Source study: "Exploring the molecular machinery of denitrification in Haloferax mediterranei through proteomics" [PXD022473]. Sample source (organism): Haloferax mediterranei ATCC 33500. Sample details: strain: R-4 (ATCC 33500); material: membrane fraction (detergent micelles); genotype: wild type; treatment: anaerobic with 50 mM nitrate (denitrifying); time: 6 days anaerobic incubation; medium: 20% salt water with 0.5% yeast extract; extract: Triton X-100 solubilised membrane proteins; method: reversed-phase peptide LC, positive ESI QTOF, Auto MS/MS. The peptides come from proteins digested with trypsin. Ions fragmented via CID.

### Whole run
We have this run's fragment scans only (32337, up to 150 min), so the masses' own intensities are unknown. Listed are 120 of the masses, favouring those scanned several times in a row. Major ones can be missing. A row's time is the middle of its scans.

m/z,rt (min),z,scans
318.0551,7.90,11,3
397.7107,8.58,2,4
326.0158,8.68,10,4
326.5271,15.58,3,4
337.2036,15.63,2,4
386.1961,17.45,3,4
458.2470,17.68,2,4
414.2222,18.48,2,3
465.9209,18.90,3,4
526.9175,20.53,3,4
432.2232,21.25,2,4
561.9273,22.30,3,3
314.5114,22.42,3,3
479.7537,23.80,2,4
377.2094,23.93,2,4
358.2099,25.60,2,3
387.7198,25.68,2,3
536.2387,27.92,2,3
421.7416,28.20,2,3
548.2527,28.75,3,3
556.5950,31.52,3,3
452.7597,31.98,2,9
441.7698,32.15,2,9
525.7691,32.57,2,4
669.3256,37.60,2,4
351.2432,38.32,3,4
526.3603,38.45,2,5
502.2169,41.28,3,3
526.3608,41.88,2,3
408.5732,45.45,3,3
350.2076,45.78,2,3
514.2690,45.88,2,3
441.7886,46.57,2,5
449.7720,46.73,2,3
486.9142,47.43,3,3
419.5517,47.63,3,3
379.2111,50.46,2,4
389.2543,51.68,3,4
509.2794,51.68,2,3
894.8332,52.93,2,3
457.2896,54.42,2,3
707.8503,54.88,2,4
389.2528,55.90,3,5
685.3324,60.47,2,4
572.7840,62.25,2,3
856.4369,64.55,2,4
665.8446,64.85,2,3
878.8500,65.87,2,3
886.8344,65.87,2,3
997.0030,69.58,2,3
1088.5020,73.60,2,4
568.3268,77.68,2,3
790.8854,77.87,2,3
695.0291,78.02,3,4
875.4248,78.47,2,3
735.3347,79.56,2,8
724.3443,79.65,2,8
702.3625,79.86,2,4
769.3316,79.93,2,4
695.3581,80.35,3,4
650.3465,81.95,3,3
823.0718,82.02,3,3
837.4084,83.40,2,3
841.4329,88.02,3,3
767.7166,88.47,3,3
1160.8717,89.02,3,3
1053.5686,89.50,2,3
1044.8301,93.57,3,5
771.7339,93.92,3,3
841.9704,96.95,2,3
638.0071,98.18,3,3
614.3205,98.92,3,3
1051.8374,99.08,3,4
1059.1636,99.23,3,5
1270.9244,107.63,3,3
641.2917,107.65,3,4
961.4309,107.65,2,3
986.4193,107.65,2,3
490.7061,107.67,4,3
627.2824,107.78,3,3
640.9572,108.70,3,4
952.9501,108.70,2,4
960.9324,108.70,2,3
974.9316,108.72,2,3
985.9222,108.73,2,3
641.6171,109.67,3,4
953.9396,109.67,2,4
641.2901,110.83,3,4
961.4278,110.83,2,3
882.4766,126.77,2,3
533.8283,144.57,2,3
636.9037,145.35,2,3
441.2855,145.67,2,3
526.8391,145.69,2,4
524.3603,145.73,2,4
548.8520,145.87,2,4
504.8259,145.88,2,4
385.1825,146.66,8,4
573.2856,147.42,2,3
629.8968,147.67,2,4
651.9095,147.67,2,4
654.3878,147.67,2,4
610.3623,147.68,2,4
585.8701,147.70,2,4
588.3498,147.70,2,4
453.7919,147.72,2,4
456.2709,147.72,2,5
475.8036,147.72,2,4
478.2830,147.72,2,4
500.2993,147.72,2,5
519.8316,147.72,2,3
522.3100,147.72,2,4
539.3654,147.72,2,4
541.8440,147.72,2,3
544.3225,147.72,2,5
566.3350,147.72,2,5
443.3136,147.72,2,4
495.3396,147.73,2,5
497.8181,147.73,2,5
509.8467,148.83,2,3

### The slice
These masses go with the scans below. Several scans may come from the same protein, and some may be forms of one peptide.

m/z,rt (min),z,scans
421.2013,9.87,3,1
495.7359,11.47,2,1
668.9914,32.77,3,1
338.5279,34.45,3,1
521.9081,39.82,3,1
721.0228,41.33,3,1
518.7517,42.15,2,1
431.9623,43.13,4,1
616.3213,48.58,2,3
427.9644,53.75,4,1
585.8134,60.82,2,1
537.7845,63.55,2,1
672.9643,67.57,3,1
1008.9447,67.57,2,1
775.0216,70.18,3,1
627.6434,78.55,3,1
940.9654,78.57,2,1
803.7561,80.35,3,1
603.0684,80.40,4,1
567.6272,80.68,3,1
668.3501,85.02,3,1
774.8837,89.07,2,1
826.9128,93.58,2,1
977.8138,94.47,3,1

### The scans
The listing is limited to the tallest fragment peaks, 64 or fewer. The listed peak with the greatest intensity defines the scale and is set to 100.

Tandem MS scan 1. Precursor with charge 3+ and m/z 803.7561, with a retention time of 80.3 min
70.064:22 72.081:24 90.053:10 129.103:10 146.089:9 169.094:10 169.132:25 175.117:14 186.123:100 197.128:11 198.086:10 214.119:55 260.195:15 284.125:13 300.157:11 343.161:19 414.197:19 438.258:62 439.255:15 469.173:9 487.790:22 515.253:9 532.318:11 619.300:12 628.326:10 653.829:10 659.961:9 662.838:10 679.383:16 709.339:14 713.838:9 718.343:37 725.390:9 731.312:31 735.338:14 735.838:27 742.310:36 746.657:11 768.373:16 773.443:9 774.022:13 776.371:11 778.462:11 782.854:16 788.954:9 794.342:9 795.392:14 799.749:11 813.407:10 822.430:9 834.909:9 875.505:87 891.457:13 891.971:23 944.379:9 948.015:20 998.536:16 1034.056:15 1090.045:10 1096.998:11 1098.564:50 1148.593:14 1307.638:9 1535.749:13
Fragment ions: 70.064 imm P, 72.081 imm V, 169.132 internal-VP-CO, 175.117 y1, 186.123 a2, 197.128 internal-VP, 214.119 b2, 300.157 internal-VEA, 343.161 b3, 414.197 b4, 438.258 y7(2+), 487.790 y8(2+), 515.253 b5, 532.318 y4, 628.326 b6, 679.383 y5, 709.339 b14-H2O(2+), 718.343 b14(2+), 778.462 y6, 875.505 y7, 891.457 y16(2+), 948.015 y17(2+), 998.536 y18(2+), 1034.056 y19(2+), 1090.045 y20-NH3(2+), 1098.564 y20(2+), 1307.638 b13
Proposed sequence: NVEATILGEHGDAQVPVFSK(+43.01)VR
Match confidence: very likely, 85%
Runners-up: other - long shot, 15%

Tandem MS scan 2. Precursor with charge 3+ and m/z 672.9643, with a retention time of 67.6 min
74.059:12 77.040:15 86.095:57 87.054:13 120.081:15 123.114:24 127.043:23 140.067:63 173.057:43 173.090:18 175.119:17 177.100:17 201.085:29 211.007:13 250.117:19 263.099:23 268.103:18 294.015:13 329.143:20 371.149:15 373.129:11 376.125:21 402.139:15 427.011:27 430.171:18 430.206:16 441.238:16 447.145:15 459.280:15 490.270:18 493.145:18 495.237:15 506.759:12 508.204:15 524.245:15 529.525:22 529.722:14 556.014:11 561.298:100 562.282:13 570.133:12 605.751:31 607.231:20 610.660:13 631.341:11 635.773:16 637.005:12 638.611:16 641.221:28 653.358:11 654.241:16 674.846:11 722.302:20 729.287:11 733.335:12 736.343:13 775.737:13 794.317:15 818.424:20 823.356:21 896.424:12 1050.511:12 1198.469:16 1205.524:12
Fragment ions: 86.095 imm L/I, 87.054 imm N, 120.081 imm F, 173.057 b2, 175.119 y1, 373.129 b4, 490.270 y4, 561.298 y5, 607.231 b6, 1050.511 y9
Proposed sequence: GDEAYAGSESFDNLAESVR
Match confidence: very likely, 90%
Runners-up: -

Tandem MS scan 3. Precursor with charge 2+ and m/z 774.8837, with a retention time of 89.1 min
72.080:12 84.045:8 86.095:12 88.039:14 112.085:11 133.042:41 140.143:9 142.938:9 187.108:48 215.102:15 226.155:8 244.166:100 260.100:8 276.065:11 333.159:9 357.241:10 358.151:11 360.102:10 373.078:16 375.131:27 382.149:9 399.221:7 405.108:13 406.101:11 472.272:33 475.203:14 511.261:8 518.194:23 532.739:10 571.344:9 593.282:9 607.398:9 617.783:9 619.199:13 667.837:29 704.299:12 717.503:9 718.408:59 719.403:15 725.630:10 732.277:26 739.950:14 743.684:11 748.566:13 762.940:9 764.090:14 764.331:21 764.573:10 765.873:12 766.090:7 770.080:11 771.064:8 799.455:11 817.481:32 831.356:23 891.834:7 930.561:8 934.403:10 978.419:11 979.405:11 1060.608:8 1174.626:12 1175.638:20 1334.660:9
Fragment ions: 72.080 imm V, 84.045 imm E-H2O, 86.095 imm L/I, 88.039 a1, 133.042 imm C(cam), 187.108 a2, 215.102 b2, 226.155 y2-H2O, 244.166 y2, 276.065 internal-C(+57.02)D, 375.131 b3, 405.108 internal-C(+57.02)DE, 472.272 y4, 571.344 y5, 619.199 b5, 667.837 y11(2+), 718.408 y6, 732.277 b6, 765.873 prec-H2O(2+), 817.481 y7, 831.356 b7, 930.561 y8, 978.419 b8, 1174.626 y10, 1334.660 y11
Proposed sequence: DVC(+57.02)DELVFVDIPK
Match confidence: near certain, 99%
Runners-up: -

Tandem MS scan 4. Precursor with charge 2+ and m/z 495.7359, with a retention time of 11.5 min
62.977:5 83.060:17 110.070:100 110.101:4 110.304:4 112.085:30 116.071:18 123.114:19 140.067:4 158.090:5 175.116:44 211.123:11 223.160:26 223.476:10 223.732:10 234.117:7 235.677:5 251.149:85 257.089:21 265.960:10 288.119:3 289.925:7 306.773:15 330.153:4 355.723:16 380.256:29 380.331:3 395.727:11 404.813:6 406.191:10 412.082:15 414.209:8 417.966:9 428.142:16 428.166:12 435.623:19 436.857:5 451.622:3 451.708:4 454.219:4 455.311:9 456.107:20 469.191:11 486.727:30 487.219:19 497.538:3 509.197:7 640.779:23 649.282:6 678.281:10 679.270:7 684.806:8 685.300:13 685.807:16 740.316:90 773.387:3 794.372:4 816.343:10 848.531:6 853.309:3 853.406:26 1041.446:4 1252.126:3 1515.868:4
Fragment ions: 110.070 imm H, 112.085 imm R-NH3, 158.090 y1-NH3, 175.116 y1, 223.160 a2, 251.149 b2, 288.119 internal-ETG, 406.191 internal-LYE, 414.209 b3, 486.727 prec-H2O(2+), 487.219 prec-NH3(2+), 740.316 y6, 816.343 b7, 853.406 y7
Proposed sequence: HLYETGDR
Match confidence: very likely, 95%
Runners-up: -

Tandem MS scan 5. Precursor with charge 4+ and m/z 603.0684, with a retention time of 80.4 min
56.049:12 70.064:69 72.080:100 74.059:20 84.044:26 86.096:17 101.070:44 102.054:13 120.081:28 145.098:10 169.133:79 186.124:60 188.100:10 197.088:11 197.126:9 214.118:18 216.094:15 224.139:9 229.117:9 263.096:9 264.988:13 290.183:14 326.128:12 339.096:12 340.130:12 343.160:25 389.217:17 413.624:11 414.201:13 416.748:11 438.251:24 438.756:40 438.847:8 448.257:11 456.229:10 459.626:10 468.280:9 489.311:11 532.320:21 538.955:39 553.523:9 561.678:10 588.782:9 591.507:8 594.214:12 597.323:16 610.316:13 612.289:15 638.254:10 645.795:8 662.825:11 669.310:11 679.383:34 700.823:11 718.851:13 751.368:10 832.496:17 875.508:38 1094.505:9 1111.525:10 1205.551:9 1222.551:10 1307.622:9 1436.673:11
Fragment ions: 70.064 imm P, 72.080 imm V, 74.059 imm T, 84.044 imm E-H2O, 86.096 imm L/I, 101.070 imm Q, 102.054 imm E, 120.081 imm F, 169.133 internal-VP-CO, 186.124 a2, 197.126 internal-VP, 214.118 b2, 229.117 internal-VE, 343.160 b3, 414.201 b4, 532.320 y4, 610.316 b6-H2O, 645.795 b13-NH3(2+), 679.383 y5, 875.508 y7, 1307.622 b13
Proposed sequence: NVEATILGEHGDAQVPVFSK(+43.01)VR
Match confidence: toss-up, 40%
Runners-up: other - toss-up, 60%

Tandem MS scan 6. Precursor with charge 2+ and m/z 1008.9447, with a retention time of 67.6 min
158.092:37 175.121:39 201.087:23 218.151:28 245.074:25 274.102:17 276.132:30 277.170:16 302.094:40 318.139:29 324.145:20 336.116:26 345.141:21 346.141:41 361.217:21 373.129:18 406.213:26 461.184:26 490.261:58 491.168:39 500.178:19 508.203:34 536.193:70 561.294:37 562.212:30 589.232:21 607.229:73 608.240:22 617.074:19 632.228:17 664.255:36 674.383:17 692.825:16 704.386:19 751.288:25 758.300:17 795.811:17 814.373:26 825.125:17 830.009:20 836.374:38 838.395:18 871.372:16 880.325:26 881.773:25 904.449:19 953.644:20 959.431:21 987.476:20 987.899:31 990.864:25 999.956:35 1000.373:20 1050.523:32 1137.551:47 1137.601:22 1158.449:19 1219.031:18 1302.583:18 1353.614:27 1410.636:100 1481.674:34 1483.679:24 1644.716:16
Same neutral mass as scan 2, in a different charge state and at about the same time. Shared peaks include that scan's b4, b6, y1, y4, y5 and y9.
Fragment ions: 158.092 y1-NH3, 175.121 y1, 201.087 internal-EA, 245.074 internal-DE, 274.102 a3, 302.094 b3, 345.141 a4, 361.217 y3, 373.129 b4, 490.261 y4, 508.203 a5, 536.193 b5, 561.294 y5, 589.232 b6-H2O, 607.229 b6, 664.255 b7, 674.383 y6, 751.288 b8, 814.373 y15-NH3(2+), 880.325 b9, 999.956 prec-H2O(2+), 1050.523 y9, 1137.551 y10, 1353.614 y12, 1410.636 y13, 1481.674 y14, 1644.716 y15
Proposed sequence: GDEAYAGSESFDNLAESVR
Match confidence: near certain, 99%
Runners-up: -

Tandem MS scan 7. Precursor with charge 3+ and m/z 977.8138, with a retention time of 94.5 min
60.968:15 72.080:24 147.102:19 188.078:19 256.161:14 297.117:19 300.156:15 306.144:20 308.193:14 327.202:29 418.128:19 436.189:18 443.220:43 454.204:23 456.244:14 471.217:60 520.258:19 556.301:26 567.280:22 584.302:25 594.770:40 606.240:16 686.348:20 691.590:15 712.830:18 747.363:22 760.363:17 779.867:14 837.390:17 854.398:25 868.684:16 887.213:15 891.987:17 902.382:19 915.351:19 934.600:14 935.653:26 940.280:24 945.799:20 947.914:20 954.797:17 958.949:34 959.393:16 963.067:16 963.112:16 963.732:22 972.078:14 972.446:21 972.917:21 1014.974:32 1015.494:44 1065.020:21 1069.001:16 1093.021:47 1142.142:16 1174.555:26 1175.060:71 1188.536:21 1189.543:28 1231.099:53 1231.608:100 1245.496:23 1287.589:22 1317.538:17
Fragment ions: 72.080 imm V, 327.202 internal-NVL, 443.220 a5, 456.244 internal-ENVL, 471.217 b5, 567.280 b6-NH3, 584.302 b6, 594.770 y10(2+), 747.363 b7, 779.867 y14(2+), 1014.974 y18(2+), 1093.021 y20(2+), 1174.555 y21(2+), 1188.536 y10, 1189.543 y10+i, 1231.099 y22(2+), 1231.608 y22(2+)+i, 1287.589 y11
Proposed sequence: GAENVLYGVLLEDGDVVPNNSHFDTTR
Match confidence: very likely, 90%
Runners-up: -

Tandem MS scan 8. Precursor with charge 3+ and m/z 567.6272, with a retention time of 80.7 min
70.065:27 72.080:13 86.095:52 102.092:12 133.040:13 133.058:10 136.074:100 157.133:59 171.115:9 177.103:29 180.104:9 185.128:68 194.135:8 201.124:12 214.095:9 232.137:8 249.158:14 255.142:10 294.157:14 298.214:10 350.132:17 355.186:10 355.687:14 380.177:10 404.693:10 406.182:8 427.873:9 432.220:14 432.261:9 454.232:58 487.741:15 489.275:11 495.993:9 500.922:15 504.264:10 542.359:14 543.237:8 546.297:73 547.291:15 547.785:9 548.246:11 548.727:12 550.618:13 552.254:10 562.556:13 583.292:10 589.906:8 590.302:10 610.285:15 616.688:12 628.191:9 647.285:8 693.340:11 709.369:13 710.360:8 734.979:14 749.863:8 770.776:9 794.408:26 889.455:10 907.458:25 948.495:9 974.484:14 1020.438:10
Fragment ions: 70.065 imm P, 86.095 imm L/I, 136.074 imm Y, 157.133 a2, 185.128 b2, 201.124 internal-LS, 232.137 y2, 298.214 b3, 350.132 internal-YEG, 355.186 y7(2+), 432.261 y4, 454.232 y9(2+), 489.275 y5, 546.297 y6, 693.340 y13-H2O(2+), 709.369 y7, 749.863 y14-H2O(2+), 794.408 b7, 889.455 y9-H2O, 907.458 y9, 974.484 b9-H2O
Proposed sequence: AILYEGFPTYGGLSGR
Match confidence: near certain, 99%
Runners-up: -

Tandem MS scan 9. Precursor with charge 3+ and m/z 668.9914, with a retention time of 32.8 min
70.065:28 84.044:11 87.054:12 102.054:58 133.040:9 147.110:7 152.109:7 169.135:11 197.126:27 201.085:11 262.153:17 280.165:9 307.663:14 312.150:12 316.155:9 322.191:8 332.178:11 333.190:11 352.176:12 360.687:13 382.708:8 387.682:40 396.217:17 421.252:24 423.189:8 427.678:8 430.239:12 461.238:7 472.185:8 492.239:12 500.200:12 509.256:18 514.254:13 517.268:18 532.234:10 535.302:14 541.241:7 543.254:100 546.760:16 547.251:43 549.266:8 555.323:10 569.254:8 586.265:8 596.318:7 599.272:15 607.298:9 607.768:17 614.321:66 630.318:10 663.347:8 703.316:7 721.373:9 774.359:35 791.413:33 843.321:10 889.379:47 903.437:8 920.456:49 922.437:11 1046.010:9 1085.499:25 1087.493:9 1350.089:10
Fragment ions: 70.065 imm P, 84.044 imm E-H2O, 87.054 imm N, 102.054 imm E, 169.135 internal-PV-CO, 197.126 internal-PV, 201.085 internal-AE, 262.153 y2, 307.663 y6(2+), 316.155 y3-NH3, 322.191 b3, 332.178 b6(2+), 333.190 y3, 352.176 b7-NH3(2+), 360.687 b7(2+), 387.682 y7(2+), 396.217 b8(2+), 421.252 b4, 430.239 y4, 472.185 internal-PVDC(+57.02), 509.256 b10(2+), 517.268 y5, 535.302 b5, 543.254 y10(2+), 596.318 y6-H2O, 599.272 y11-NH3(2+), 607.298 b12-H2O(2+), 607.768 y11(2+), 614.321 y6, 663.347 b6, 774.359 y7, 791.413 b8, 889.379 y8, 903.437 b9-NH3, 920.456 b9, 1085.499 y10
Proposed sequence: AHIVNQGAEPVDC(+57.02)PSPASR
Match confidence: near certain, 99%
Runners-up: -

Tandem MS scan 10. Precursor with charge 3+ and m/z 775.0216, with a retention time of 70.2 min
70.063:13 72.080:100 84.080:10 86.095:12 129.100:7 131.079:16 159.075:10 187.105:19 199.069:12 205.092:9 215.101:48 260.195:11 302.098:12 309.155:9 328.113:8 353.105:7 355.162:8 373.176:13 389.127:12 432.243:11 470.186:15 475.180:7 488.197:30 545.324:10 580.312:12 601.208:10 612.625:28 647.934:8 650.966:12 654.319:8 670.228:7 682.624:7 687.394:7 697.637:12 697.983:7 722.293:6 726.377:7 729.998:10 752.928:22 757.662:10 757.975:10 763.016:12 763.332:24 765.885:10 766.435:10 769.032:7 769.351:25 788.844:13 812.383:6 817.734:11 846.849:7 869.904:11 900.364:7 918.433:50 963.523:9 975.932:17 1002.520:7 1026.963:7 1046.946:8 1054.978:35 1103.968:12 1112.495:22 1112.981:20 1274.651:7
Fragment ions: 70.063 imm P, 72.080 imm V, 84.080 imm K-NH3, 86.095 imm L/I, 159.075 internal-GT, 187.105 a2, 215.101 b2, 260.195 y2, 328.113 internal-DPD, 355.162 b4-H2O, 373.176 b4, 389.127 internal-DGTD, 432.243 y4, 470.186 b5-H2O, 475.180 internal-DPDF, 488.197 b5, 545.324 y5, 580.312 y10(2+), 769.351 prec-NH3(3+), 812.383 y14(2+), 869.904 y15(2+), 918.433 y16(2+), 975.932 y17(2+), 1054.978 y19(2+), 1103.968 y20-NH3(2+), 1112.495 y20(2+), 1274.651 y11
Proposed sequence: VDGTDPDFSDDEKDEILGDLK
Match confidence: near certain, 99%
Runners-up: -

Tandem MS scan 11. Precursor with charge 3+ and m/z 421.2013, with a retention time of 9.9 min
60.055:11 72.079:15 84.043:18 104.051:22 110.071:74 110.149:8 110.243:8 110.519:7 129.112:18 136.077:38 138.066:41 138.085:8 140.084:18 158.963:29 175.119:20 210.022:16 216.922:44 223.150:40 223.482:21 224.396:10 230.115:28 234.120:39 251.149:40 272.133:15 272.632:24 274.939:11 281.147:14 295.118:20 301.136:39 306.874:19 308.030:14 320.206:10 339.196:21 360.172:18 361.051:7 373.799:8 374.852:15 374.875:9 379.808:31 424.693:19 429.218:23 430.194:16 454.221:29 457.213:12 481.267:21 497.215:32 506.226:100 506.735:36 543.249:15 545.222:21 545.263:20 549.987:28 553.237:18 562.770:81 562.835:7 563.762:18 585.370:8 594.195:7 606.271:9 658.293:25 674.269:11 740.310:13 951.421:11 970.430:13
Fragment ions: 84.043 imm E-H2O, 110.071 imm H, 129.112 imm R, 136.077 imm Y, 175.119 y1, 251.149 b2, 272.133 b4(2+), 272.632 y4-NH3(2+), 301.136 y5-NH3(2+), 360.172 y6(2+), 424.693 y7(2+), 429.218 y3-NH3, 497.215 y8-H2O(2+), 506.226 y8(2+), 543.249 b4, 562.770 y9(2+)
Proposed sequence: HLYETGDRDR
Match confidence: near certain, 99%
Runners-up: -

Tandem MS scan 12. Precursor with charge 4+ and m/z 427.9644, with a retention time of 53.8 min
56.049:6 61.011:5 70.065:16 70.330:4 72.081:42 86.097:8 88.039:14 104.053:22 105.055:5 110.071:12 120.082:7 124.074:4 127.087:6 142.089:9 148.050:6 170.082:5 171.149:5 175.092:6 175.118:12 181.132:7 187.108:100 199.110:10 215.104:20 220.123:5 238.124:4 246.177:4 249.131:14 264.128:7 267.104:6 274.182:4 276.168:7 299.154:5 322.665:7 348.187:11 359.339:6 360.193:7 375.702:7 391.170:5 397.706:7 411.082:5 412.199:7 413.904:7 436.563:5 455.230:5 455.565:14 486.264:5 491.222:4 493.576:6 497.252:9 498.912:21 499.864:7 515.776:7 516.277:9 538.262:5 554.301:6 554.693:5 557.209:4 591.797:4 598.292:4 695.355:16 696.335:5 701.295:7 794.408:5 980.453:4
Fragment ions: 70.065 imm P, 72.081 imm V, 88.039 a1, 104.053 imm M, 110.071 imm H, 120.082 imm F, 175.118 y1, 187.108 a2, 215.104 b2, 249.131 y4(2+), 348.187 y6(2+), 360.193 y3, 455.230 y12(3+), 497.252 y4, 498.912 y13(3+), 515.776 y9(2+), 598.292 y5, 695.355 y6, 794.408 y7
Proposed sequence: DVMGFEHVVPTHQGR
Match confidence: very likely, 90%
Runners-up: -

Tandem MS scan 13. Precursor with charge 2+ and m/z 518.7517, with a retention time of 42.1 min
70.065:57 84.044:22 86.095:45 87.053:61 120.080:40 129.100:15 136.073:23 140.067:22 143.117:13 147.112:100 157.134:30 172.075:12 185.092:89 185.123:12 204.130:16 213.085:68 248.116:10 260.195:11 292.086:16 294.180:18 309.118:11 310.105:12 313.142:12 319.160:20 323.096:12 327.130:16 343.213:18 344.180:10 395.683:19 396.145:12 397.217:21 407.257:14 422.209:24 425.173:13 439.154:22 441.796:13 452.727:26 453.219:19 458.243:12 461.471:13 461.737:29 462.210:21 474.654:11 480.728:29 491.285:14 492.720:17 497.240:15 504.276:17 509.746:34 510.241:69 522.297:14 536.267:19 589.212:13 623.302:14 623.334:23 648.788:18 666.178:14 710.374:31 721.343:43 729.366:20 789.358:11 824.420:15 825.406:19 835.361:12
Fragment ions: 70.065 imm P, 86.095 imm L/I, 120.080 imm F, 147.112 y1, 185.092 a2, 213.085 b2, 294.180 y2, 309.118 b3-H2O, 310.105 b3-NH3, 327.130 b3, 396.145 b4-H2O, 452.727 y8-NH3(2+), 504.276 y4-H2O, 509.746 prec-H2O(2+), 510.241 prec-NH3(2+), 522.297 y4, 623.334 y5, 710.374 y6, 824.420 y7
Proposed sequence: DPNSTDLFK
Match confidence: near certain, 99%
Runners-up: -

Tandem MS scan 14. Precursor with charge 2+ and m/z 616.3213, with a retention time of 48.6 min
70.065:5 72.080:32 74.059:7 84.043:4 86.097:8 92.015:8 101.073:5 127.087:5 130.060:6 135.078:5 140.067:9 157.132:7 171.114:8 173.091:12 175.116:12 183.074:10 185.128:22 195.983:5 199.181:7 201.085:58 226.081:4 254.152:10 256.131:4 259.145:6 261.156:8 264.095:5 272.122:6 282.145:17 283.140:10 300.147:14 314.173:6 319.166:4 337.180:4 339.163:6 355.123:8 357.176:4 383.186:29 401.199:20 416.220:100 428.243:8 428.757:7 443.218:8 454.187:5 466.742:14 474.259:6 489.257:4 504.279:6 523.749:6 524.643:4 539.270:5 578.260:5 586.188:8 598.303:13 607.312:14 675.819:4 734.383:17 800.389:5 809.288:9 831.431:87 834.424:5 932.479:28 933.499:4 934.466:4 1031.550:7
Fragment ions: 70.065 imm P, 72.080 imm V, 74.059 imm T, 84.043 imm E-H2O, 86.097 imm L/I, 173.091 a2, 175.116 y1, 183.074 b2-H2O, 201.085 b2, 282.145 b3-H2O, 319.166 y5(2+), 383.186 b4-H2O, 401.199 b4, 416.220 y7(2+), 466.742 y8(2+), 474.259 y4, 607.312 prec-H2O(2+), 734.383 y6, 831.431 y7, 932.479 y8, 1031.550 y9
Proposed sequence: EAVTPPYIGER
Match confidence: near certain, 99%
Runners-up: -

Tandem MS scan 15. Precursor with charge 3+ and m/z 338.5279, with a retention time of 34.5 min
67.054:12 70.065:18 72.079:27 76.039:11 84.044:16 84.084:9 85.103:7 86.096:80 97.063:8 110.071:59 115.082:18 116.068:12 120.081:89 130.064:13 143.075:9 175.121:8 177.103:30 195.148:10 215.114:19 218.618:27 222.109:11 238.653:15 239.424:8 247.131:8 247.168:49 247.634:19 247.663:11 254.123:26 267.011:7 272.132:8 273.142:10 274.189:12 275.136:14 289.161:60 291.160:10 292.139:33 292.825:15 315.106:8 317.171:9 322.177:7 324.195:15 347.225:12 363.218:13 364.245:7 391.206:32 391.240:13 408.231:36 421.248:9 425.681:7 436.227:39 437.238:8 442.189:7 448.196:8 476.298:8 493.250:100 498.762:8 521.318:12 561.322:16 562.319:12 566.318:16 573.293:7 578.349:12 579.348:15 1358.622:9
Fragment ions: 72.079 imm V, 86.096 imm L/I, 110.071 imm H, 120.081 imm F, 175.121 y1, 215.114 y2-NH3, 218.618 y4(2+), 247.131 y5(2+), 272.132 y3-NH3, 289.161 y3, 291.160 b2-H2O, 292.139 b2-NH3, 391.206 b3-NH3, 408.231 b3, 436.227 y4, 493.250 y5, 521.318 b4, 561.322 b5-NH3, 578.349 b5
Proposed sequence: HK(+43.01)VIGFGGR
Match confidence: likely, 75%
Runners-up: (+43.01)-HKVIGFGGR - long shot, 15%
Localization is not certain.

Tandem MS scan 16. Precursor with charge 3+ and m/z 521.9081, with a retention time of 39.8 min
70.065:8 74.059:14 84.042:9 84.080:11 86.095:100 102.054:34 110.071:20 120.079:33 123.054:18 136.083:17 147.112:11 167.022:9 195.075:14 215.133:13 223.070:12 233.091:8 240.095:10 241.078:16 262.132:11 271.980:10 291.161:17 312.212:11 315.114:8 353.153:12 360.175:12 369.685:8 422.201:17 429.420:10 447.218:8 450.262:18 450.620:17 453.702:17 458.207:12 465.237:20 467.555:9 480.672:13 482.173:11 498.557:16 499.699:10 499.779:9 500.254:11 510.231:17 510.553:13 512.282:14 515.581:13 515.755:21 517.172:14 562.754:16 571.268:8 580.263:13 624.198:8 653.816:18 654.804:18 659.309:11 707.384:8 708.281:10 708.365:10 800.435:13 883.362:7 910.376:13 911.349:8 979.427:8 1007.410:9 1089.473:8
Fragment ions: 74.059 y1(2+), 84.080 imm K-NH3, 86.095 imm L/I, 102.054 a1, 110.071 imm H, 120.079 imm F, 147.112 y1, 233.091 internal-TM, 240.095 b2-H2O, 241.078 b2-NH3, 262.132 y5(2+), 291.161 y3, 422.201 y4, 447.218 y9(2+), 515.755 y10(2+), 562.754 b10-H2O(2+), 571.268 y11-H2O(2+), 580.263 y11(2+), 653.816 y12(2+), 707.384 y7, 910.376 b8-H2O, 911.349 b8-NH3
Proposed sequence: EQFEHADAITMSGK
Match confidence: near certain, 99%
Runners-up: -

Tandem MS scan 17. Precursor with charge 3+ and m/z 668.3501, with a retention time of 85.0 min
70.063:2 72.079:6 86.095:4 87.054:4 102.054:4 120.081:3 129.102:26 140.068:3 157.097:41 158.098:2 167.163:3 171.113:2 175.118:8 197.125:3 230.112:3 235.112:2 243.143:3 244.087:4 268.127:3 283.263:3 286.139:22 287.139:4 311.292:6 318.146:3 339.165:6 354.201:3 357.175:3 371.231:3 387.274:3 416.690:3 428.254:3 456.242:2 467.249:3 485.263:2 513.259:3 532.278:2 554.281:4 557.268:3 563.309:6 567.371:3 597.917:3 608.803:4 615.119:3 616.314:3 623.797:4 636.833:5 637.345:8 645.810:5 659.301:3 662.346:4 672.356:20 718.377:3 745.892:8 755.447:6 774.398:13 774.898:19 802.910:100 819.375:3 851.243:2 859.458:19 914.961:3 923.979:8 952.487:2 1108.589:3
Fragment ions: 70.063 imm P, 72.079 imm V, 86.095 imm L/I, 102.054 imm E, 120.081 imm F, 129.102 a2, 157.097 b2, 171.113 internal-LG, 175.118 y1, 243.143 y4-NH3(2+), 268.127 b3-H2O, 286.139 b3, 357.175 internal-ELGG, 387.274 y3, 456.242 b5, 485.263 y4-NH3, 513.259 b6, 563.309 y10(2+), 616.314 y17(3+), 636.833 y11(2+), 662.346 prec-H2O(3+), 672.356 y12(2+), 745.892 y13(2+), 755.447 y6, 774.398 y14(2+), 774.898 y14(2+)+i, 802.910 y15(2+), 859.458 y16(2+), 914.961 b18(2+), 923.979 y17(2+), 1108.589 y10-NH3
Proposed sequence: GVELGGFAFPGTDRPDLVR
Match confidence: near certain, 99%
Runners-up: -

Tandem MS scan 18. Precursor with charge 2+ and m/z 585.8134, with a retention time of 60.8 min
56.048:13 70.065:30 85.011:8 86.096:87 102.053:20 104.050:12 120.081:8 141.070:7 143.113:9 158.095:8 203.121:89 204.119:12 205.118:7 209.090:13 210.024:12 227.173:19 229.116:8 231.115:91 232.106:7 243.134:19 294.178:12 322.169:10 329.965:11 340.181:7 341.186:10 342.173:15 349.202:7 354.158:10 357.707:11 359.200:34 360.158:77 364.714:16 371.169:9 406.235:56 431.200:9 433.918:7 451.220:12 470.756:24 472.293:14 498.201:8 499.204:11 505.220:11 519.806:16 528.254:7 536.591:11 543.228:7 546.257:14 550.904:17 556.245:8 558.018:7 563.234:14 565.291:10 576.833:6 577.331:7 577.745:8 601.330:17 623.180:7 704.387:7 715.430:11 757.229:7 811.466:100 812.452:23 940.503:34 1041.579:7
Fragment ions: 70.065 imm P, 86.096 imm L/I, 104.050 imm M, 158.095 y1-NH3, 203.121 a2, 229.116 internal-VE, 231.115 b2, 243.134 internal-IE, 341.186 y3-H2O, 342.173 y3-NH3, 349.202 y6-NH3(2+), 357.707 y6(2+), 359.200 y3, 360.158 b3, 406.235 y7(2+), 470.756 y8(2+), 472.293 y4, 601.330 y5, 811.466 y7, 940.503 y8
Proposed sequence: MVEPIELPSR
Match confidence: near certain, 99%
Runners-up: -

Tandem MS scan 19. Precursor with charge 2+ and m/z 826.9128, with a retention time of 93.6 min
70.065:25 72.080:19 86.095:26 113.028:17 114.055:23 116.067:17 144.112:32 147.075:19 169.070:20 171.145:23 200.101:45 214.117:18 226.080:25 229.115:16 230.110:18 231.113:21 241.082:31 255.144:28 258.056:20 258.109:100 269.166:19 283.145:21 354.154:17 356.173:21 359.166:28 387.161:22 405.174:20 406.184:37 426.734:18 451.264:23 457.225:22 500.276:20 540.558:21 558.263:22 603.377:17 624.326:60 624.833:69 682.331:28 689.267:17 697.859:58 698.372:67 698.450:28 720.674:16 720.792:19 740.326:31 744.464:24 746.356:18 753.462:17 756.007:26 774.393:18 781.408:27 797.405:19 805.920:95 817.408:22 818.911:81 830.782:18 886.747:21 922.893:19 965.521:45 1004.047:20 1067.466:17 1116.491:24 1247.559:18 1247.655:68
Fragment ions: 70.065 imm P, 72.080 imm V, 86.095 imm L/I, 230.110 a2, 241.082 b2-NH3, 258.109 b2, 387.161 b3-H2O, 405.174 b3, 451.264 y3, 624.326 y11(2+), 624.833 y11(2+)+i, 682.331 y5, 697.859 y12(2+), 740.326 b7-H2O, 781.408 y6, 817.408 prec-H2O(2+), 965.521 y8, 1247.655 y11
Proposed sequence: EQFPGQALVC(+57.02)ALYR selected as M+1
Match confidence: toss-up, 60%
Runners-up: other - toss-up, 40%

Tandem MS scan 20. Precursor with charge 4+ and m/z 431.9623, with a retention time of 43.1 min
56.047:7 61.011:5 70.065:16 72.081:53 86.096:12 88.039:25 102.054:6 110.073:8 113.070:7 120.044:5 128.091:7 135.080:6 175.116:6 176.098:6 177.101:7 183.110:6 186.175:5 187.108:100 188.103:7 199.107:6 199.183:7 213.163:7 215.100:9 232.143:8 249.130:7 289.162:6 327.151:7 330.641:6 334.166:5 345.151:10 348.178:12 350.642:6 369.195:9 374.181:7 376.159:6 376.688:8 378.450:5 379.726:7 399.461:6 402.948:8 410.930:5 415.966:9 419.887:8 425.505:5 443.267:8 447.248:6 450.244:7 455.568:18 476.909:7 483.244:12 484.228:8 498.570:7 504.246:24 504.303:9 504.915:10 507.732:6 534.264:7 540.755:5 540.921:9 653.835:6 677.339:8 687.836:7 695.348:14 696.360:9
Against scan 12, the neutral mass is about 15.99 Da heavier. Shared peaks include that scan's b2, y1, y4(2+), y6 and y6(2+). Moved by the same mass, divided by the ion's charge: that scan's y13(3+) to 504.246.
Fragment ions: 70.065 imm P, 72.081 imm V, 88.039 a1, 102.054 imm E, 110.073 imm H, 175.116 y1, 187.108 a2, 199.107 internal-PT, 215.100 b2, 232.143 y2, 249.130 y4(2+), 348.178 y6(2+), 447.248 y8(2+), 498.570 b13(3+), 504.246 y13(3+), 653.835 y11(2+), 677.339 y6-H2O, 695.348 y6
Proposed sequence: DVM(+15.99)GFEHVVPTHQGR
Match confidence: near certain, 99%
Runners-up: -

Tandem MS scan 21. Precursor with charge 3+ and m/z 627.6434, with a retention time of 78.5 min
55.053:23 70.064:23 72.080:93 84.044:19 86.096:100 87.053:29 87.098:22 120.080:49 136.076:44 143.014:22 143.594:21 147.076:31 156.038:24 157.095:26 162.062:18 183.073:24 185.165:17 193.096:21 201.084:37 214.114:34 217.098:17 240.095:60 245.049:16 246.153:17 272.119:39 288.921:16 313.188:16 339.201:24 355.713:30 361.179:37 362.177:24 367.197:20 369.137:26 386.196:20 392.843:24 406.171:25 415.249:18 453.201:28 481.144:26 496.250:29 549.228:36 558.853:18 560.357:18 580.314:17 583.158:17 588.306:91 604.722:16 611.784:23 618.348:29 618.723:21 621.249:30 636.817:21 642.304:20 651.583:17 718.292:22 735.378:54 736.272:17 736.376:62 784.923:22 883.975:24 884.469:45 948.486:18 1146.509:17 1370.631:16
Fragment ions: 72.080 imm V, 84.044 imm E-H2O, 86.096 imm L/I, 87.053 imm N, 120.080 imm F, 136.076 imm Y, 183.073 b2-H2O, 201.084 b2, 246.153 y2, 272.119 b3, 361.179 y3, 367.197 b4-H2O, 406.171 internal-AGYN, 588.306 y5, 611.784 y11-NH3(2+), 642.304 b6, 735.378 y6, 948.486 y8, 1146.509 b11
Proposed sequence: EAAIEQAGYNVFNLDAR
Match confidence: near certain, 99%
Runners-up: -

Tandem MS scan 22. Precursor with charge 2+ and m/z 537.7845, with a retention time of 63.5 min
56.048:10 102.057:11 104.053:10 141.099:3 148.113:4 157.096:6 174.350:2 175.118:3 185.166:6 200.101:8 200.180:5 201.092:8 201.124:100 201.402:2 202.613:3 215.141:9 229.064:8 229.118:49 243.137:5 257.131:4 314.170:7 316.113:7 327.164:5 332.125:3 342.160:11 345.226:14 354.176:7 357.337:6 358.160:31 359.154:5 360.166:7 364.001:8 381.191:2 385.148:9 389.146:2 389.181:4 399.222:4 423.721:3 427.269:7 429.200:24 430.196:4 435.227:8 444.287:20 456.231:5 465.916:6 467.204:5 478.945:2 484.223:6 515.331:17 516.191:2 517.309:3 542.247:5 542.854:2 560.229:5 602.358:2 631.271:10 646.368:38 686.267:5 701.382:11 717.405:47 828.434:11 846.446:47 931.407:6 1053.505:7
Fragment ions: 104.053 imm M, 157.096 internal-VG, 175.118 y1, 201.124 a2, 229.118 b2, 314.170 internal-IEA, 332.125 internal-EAM, 345.226 y3, 358.160 b3, 423.721 y8(2+), 427.269 y4-NH3, 429.200 b4, 444.287 y4, 515.331 y5, 560.229 b5, 631.271 b6, 646.368 y6, 717.405 y7, 828.434 y8-H2O, 846.446 y8
Proposed sequence: DIEAMAVGLR
Match confidence: near certain, 99%
Runners-up: -

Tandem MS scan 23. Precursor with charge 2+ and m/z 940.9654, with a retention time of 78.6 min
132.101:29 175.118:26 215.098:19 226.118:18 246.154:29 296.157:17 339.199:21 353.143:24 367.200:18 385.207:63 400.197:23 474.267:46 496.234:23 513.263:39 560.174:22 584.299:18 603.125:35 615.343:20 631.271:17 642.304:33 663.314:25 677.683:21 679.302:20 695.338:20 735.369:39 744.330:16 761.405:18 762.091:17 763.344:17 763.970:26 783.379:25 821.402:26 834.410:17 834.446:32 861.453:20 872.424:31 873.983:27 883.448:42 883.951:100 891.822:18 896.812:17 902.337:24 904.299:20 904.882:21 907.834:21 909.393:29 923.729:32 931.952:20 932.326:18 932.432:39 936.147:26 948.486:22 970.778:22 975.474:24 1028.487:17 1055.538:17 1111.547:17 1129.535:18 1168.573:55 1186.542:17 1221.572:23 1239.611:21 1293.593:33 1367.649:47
Same neutral mass as scan 21, in a different charge state and at about the same time. Shared peaks include that scan's b6, y2, y6 and y8.
Fragment ions: 175.118 y1, 246.154 y2, 367.200 b4-H2O, 385.207 b4, 474.267 y4, 496.234 b5-H2O, 642.304 b6, 695.338 b7-H2O, 735.369 y6, 834.446 y7, 931.952 prec-H2O(2+), 932.432 prec-NH3(2+), 948.486 y8, 1111.547 y9, 1168.573 y10, 1239.611 y11, 1293.593 b12, 1367.649 y12
Proposed sequence: EAAIEQAGYNVFNLDAR
Match confidence: near certain, 99%
Runners-up: -

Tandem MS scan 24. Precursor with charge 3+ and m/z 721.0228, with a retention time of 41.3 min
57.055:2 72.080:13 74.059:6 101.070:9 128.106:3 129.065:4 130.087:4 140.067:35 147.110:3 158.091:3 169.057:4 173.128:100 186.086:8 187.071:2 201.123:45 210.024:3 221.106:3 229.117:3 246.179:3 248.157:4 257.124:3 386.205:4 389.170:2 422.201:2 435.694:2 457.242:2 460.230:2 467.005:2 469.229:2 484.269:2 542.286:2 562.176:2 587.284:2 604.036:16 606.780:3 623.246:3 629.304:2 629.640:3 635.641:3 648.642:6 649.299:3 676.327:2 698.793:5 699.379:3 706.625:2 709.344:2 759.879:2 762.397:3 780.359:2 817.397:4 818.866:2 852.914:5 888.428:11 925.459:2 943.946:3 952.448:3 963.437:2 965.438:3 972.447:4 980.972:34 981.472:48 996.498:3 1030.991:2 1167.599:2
Fragment ions: 72.080 imm V, 74.059 y1(2+), 101.070 imm Q, 130.087 y1-NH3, 147.110 y1, 158.091 internal-GQ-CO, 173.128 y3(2+), 186.086 internal-GQ, 187.071 internal-AD, 201.123 b2, 246.179 y2, 257.124 internal-GQA, 386.205 b4, 457.242 b5, 709.344 y13(2+), 759.879 y14(2+), 762.397 y7, 817.397 y15(2+), 852.914 y16(2+), 888.428 y17(2+), 925.459 y8, 943.946 y18-NH3(2+), 952.448 y18(2+), 972.447 y19-NH3(2+), 980.972 y19(2+), 981.472 y19(2+)+i, 996.498 y9
Proposed sequence: TVGQAADTNHGIAYDSNTVVK
Match confidence: near certain, 99%
Runners-up: -

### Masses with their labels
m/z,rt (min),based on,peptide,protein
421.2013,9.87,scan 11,HLYETGDRDR,mdhA
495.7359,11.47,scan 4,HLYETGDR,mdhA
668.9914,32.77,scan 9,AHIVNQGAEPVDC(+57.02)PSPASR,tnaA
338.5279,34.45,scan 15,HK(+43.01)VIGFGGR (site uncertain),mdhA
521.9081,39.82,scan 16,EQFEHADAITMSGK,tnaA
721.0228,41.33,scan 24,TVGQAADTNHGIAYDSNTVVK,mdhA
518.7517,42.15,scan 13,DPNSTDLFK,tnaA
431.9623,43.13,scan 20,DVM(+15.99)GFEHVVPTHQGR,tnaA
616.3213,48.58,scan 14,EAVTPPYIGER,tnaA
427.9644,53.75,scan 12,DVMGFEHVVPTHQGR,tnaA
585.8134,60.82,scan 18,MVEPIELPSR,tnaA
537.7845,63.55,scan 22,DIEAMAVGLR,tnaA
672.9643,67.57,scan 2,GDEAYAGSESFDNLAESVR,tnaA
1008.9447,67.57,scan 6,GDEAYAGSESFDNLAESVR,tnaA
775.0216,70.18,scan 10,VDGTDPDFSDDEKDEILGDLK,mdhA
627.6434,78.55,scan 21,EAAIEQAGYNVFNLDAR,tnaA
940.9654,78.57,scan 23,EAAIEQAGYNVFNLDAR,tnaA
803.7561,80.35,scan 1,NVEATILGEHGDAQVPVFSK(+43.01)VR,mdhA
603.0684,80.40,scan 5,NVEATILGEHGDAQVPVFSK(+43.01)VR (only a guess),"mdhA, if the peptide is right"
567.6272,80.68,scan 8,AILYEGFPTYGGLSGR,tnaA
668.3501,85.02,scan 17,GVELGGFAFPGTDRPDLVR,tnaA
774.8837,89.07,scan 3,DVC(+57.02)DELVFVDIPK,mdhA
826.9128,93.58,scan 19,EQFPGQALVC(+57.02)ALYR selected as M+1 (uncertain),"tnaA, if the peptide is right"
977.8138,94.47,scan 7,GAENVLYGVLLEDGDVVPNNSHFDTTR,tnaA

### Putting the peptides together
- Scans 1, 3, 4, 10, 11, 15 and 24: 7 peptides of Malate dehydrogenase (mdhA, I3R8Y0). These scans cover residues 25-37, 42-62, 129-147 and 167-209 of its 304 residues. Scan 5 may belong here too.
- Scans 2, 6, 7, 8, 9, 12, 13, 14, 16, 17, 18, 20, 21, 22 and 23: 12 peptides of Tryptophanase (tnaA, I3R0J3). These scans cover residues 8-17, 21-37, 63-151, 239-252, 278-314 and 374-392 of its 448 residues. Scan 19 may belong here too.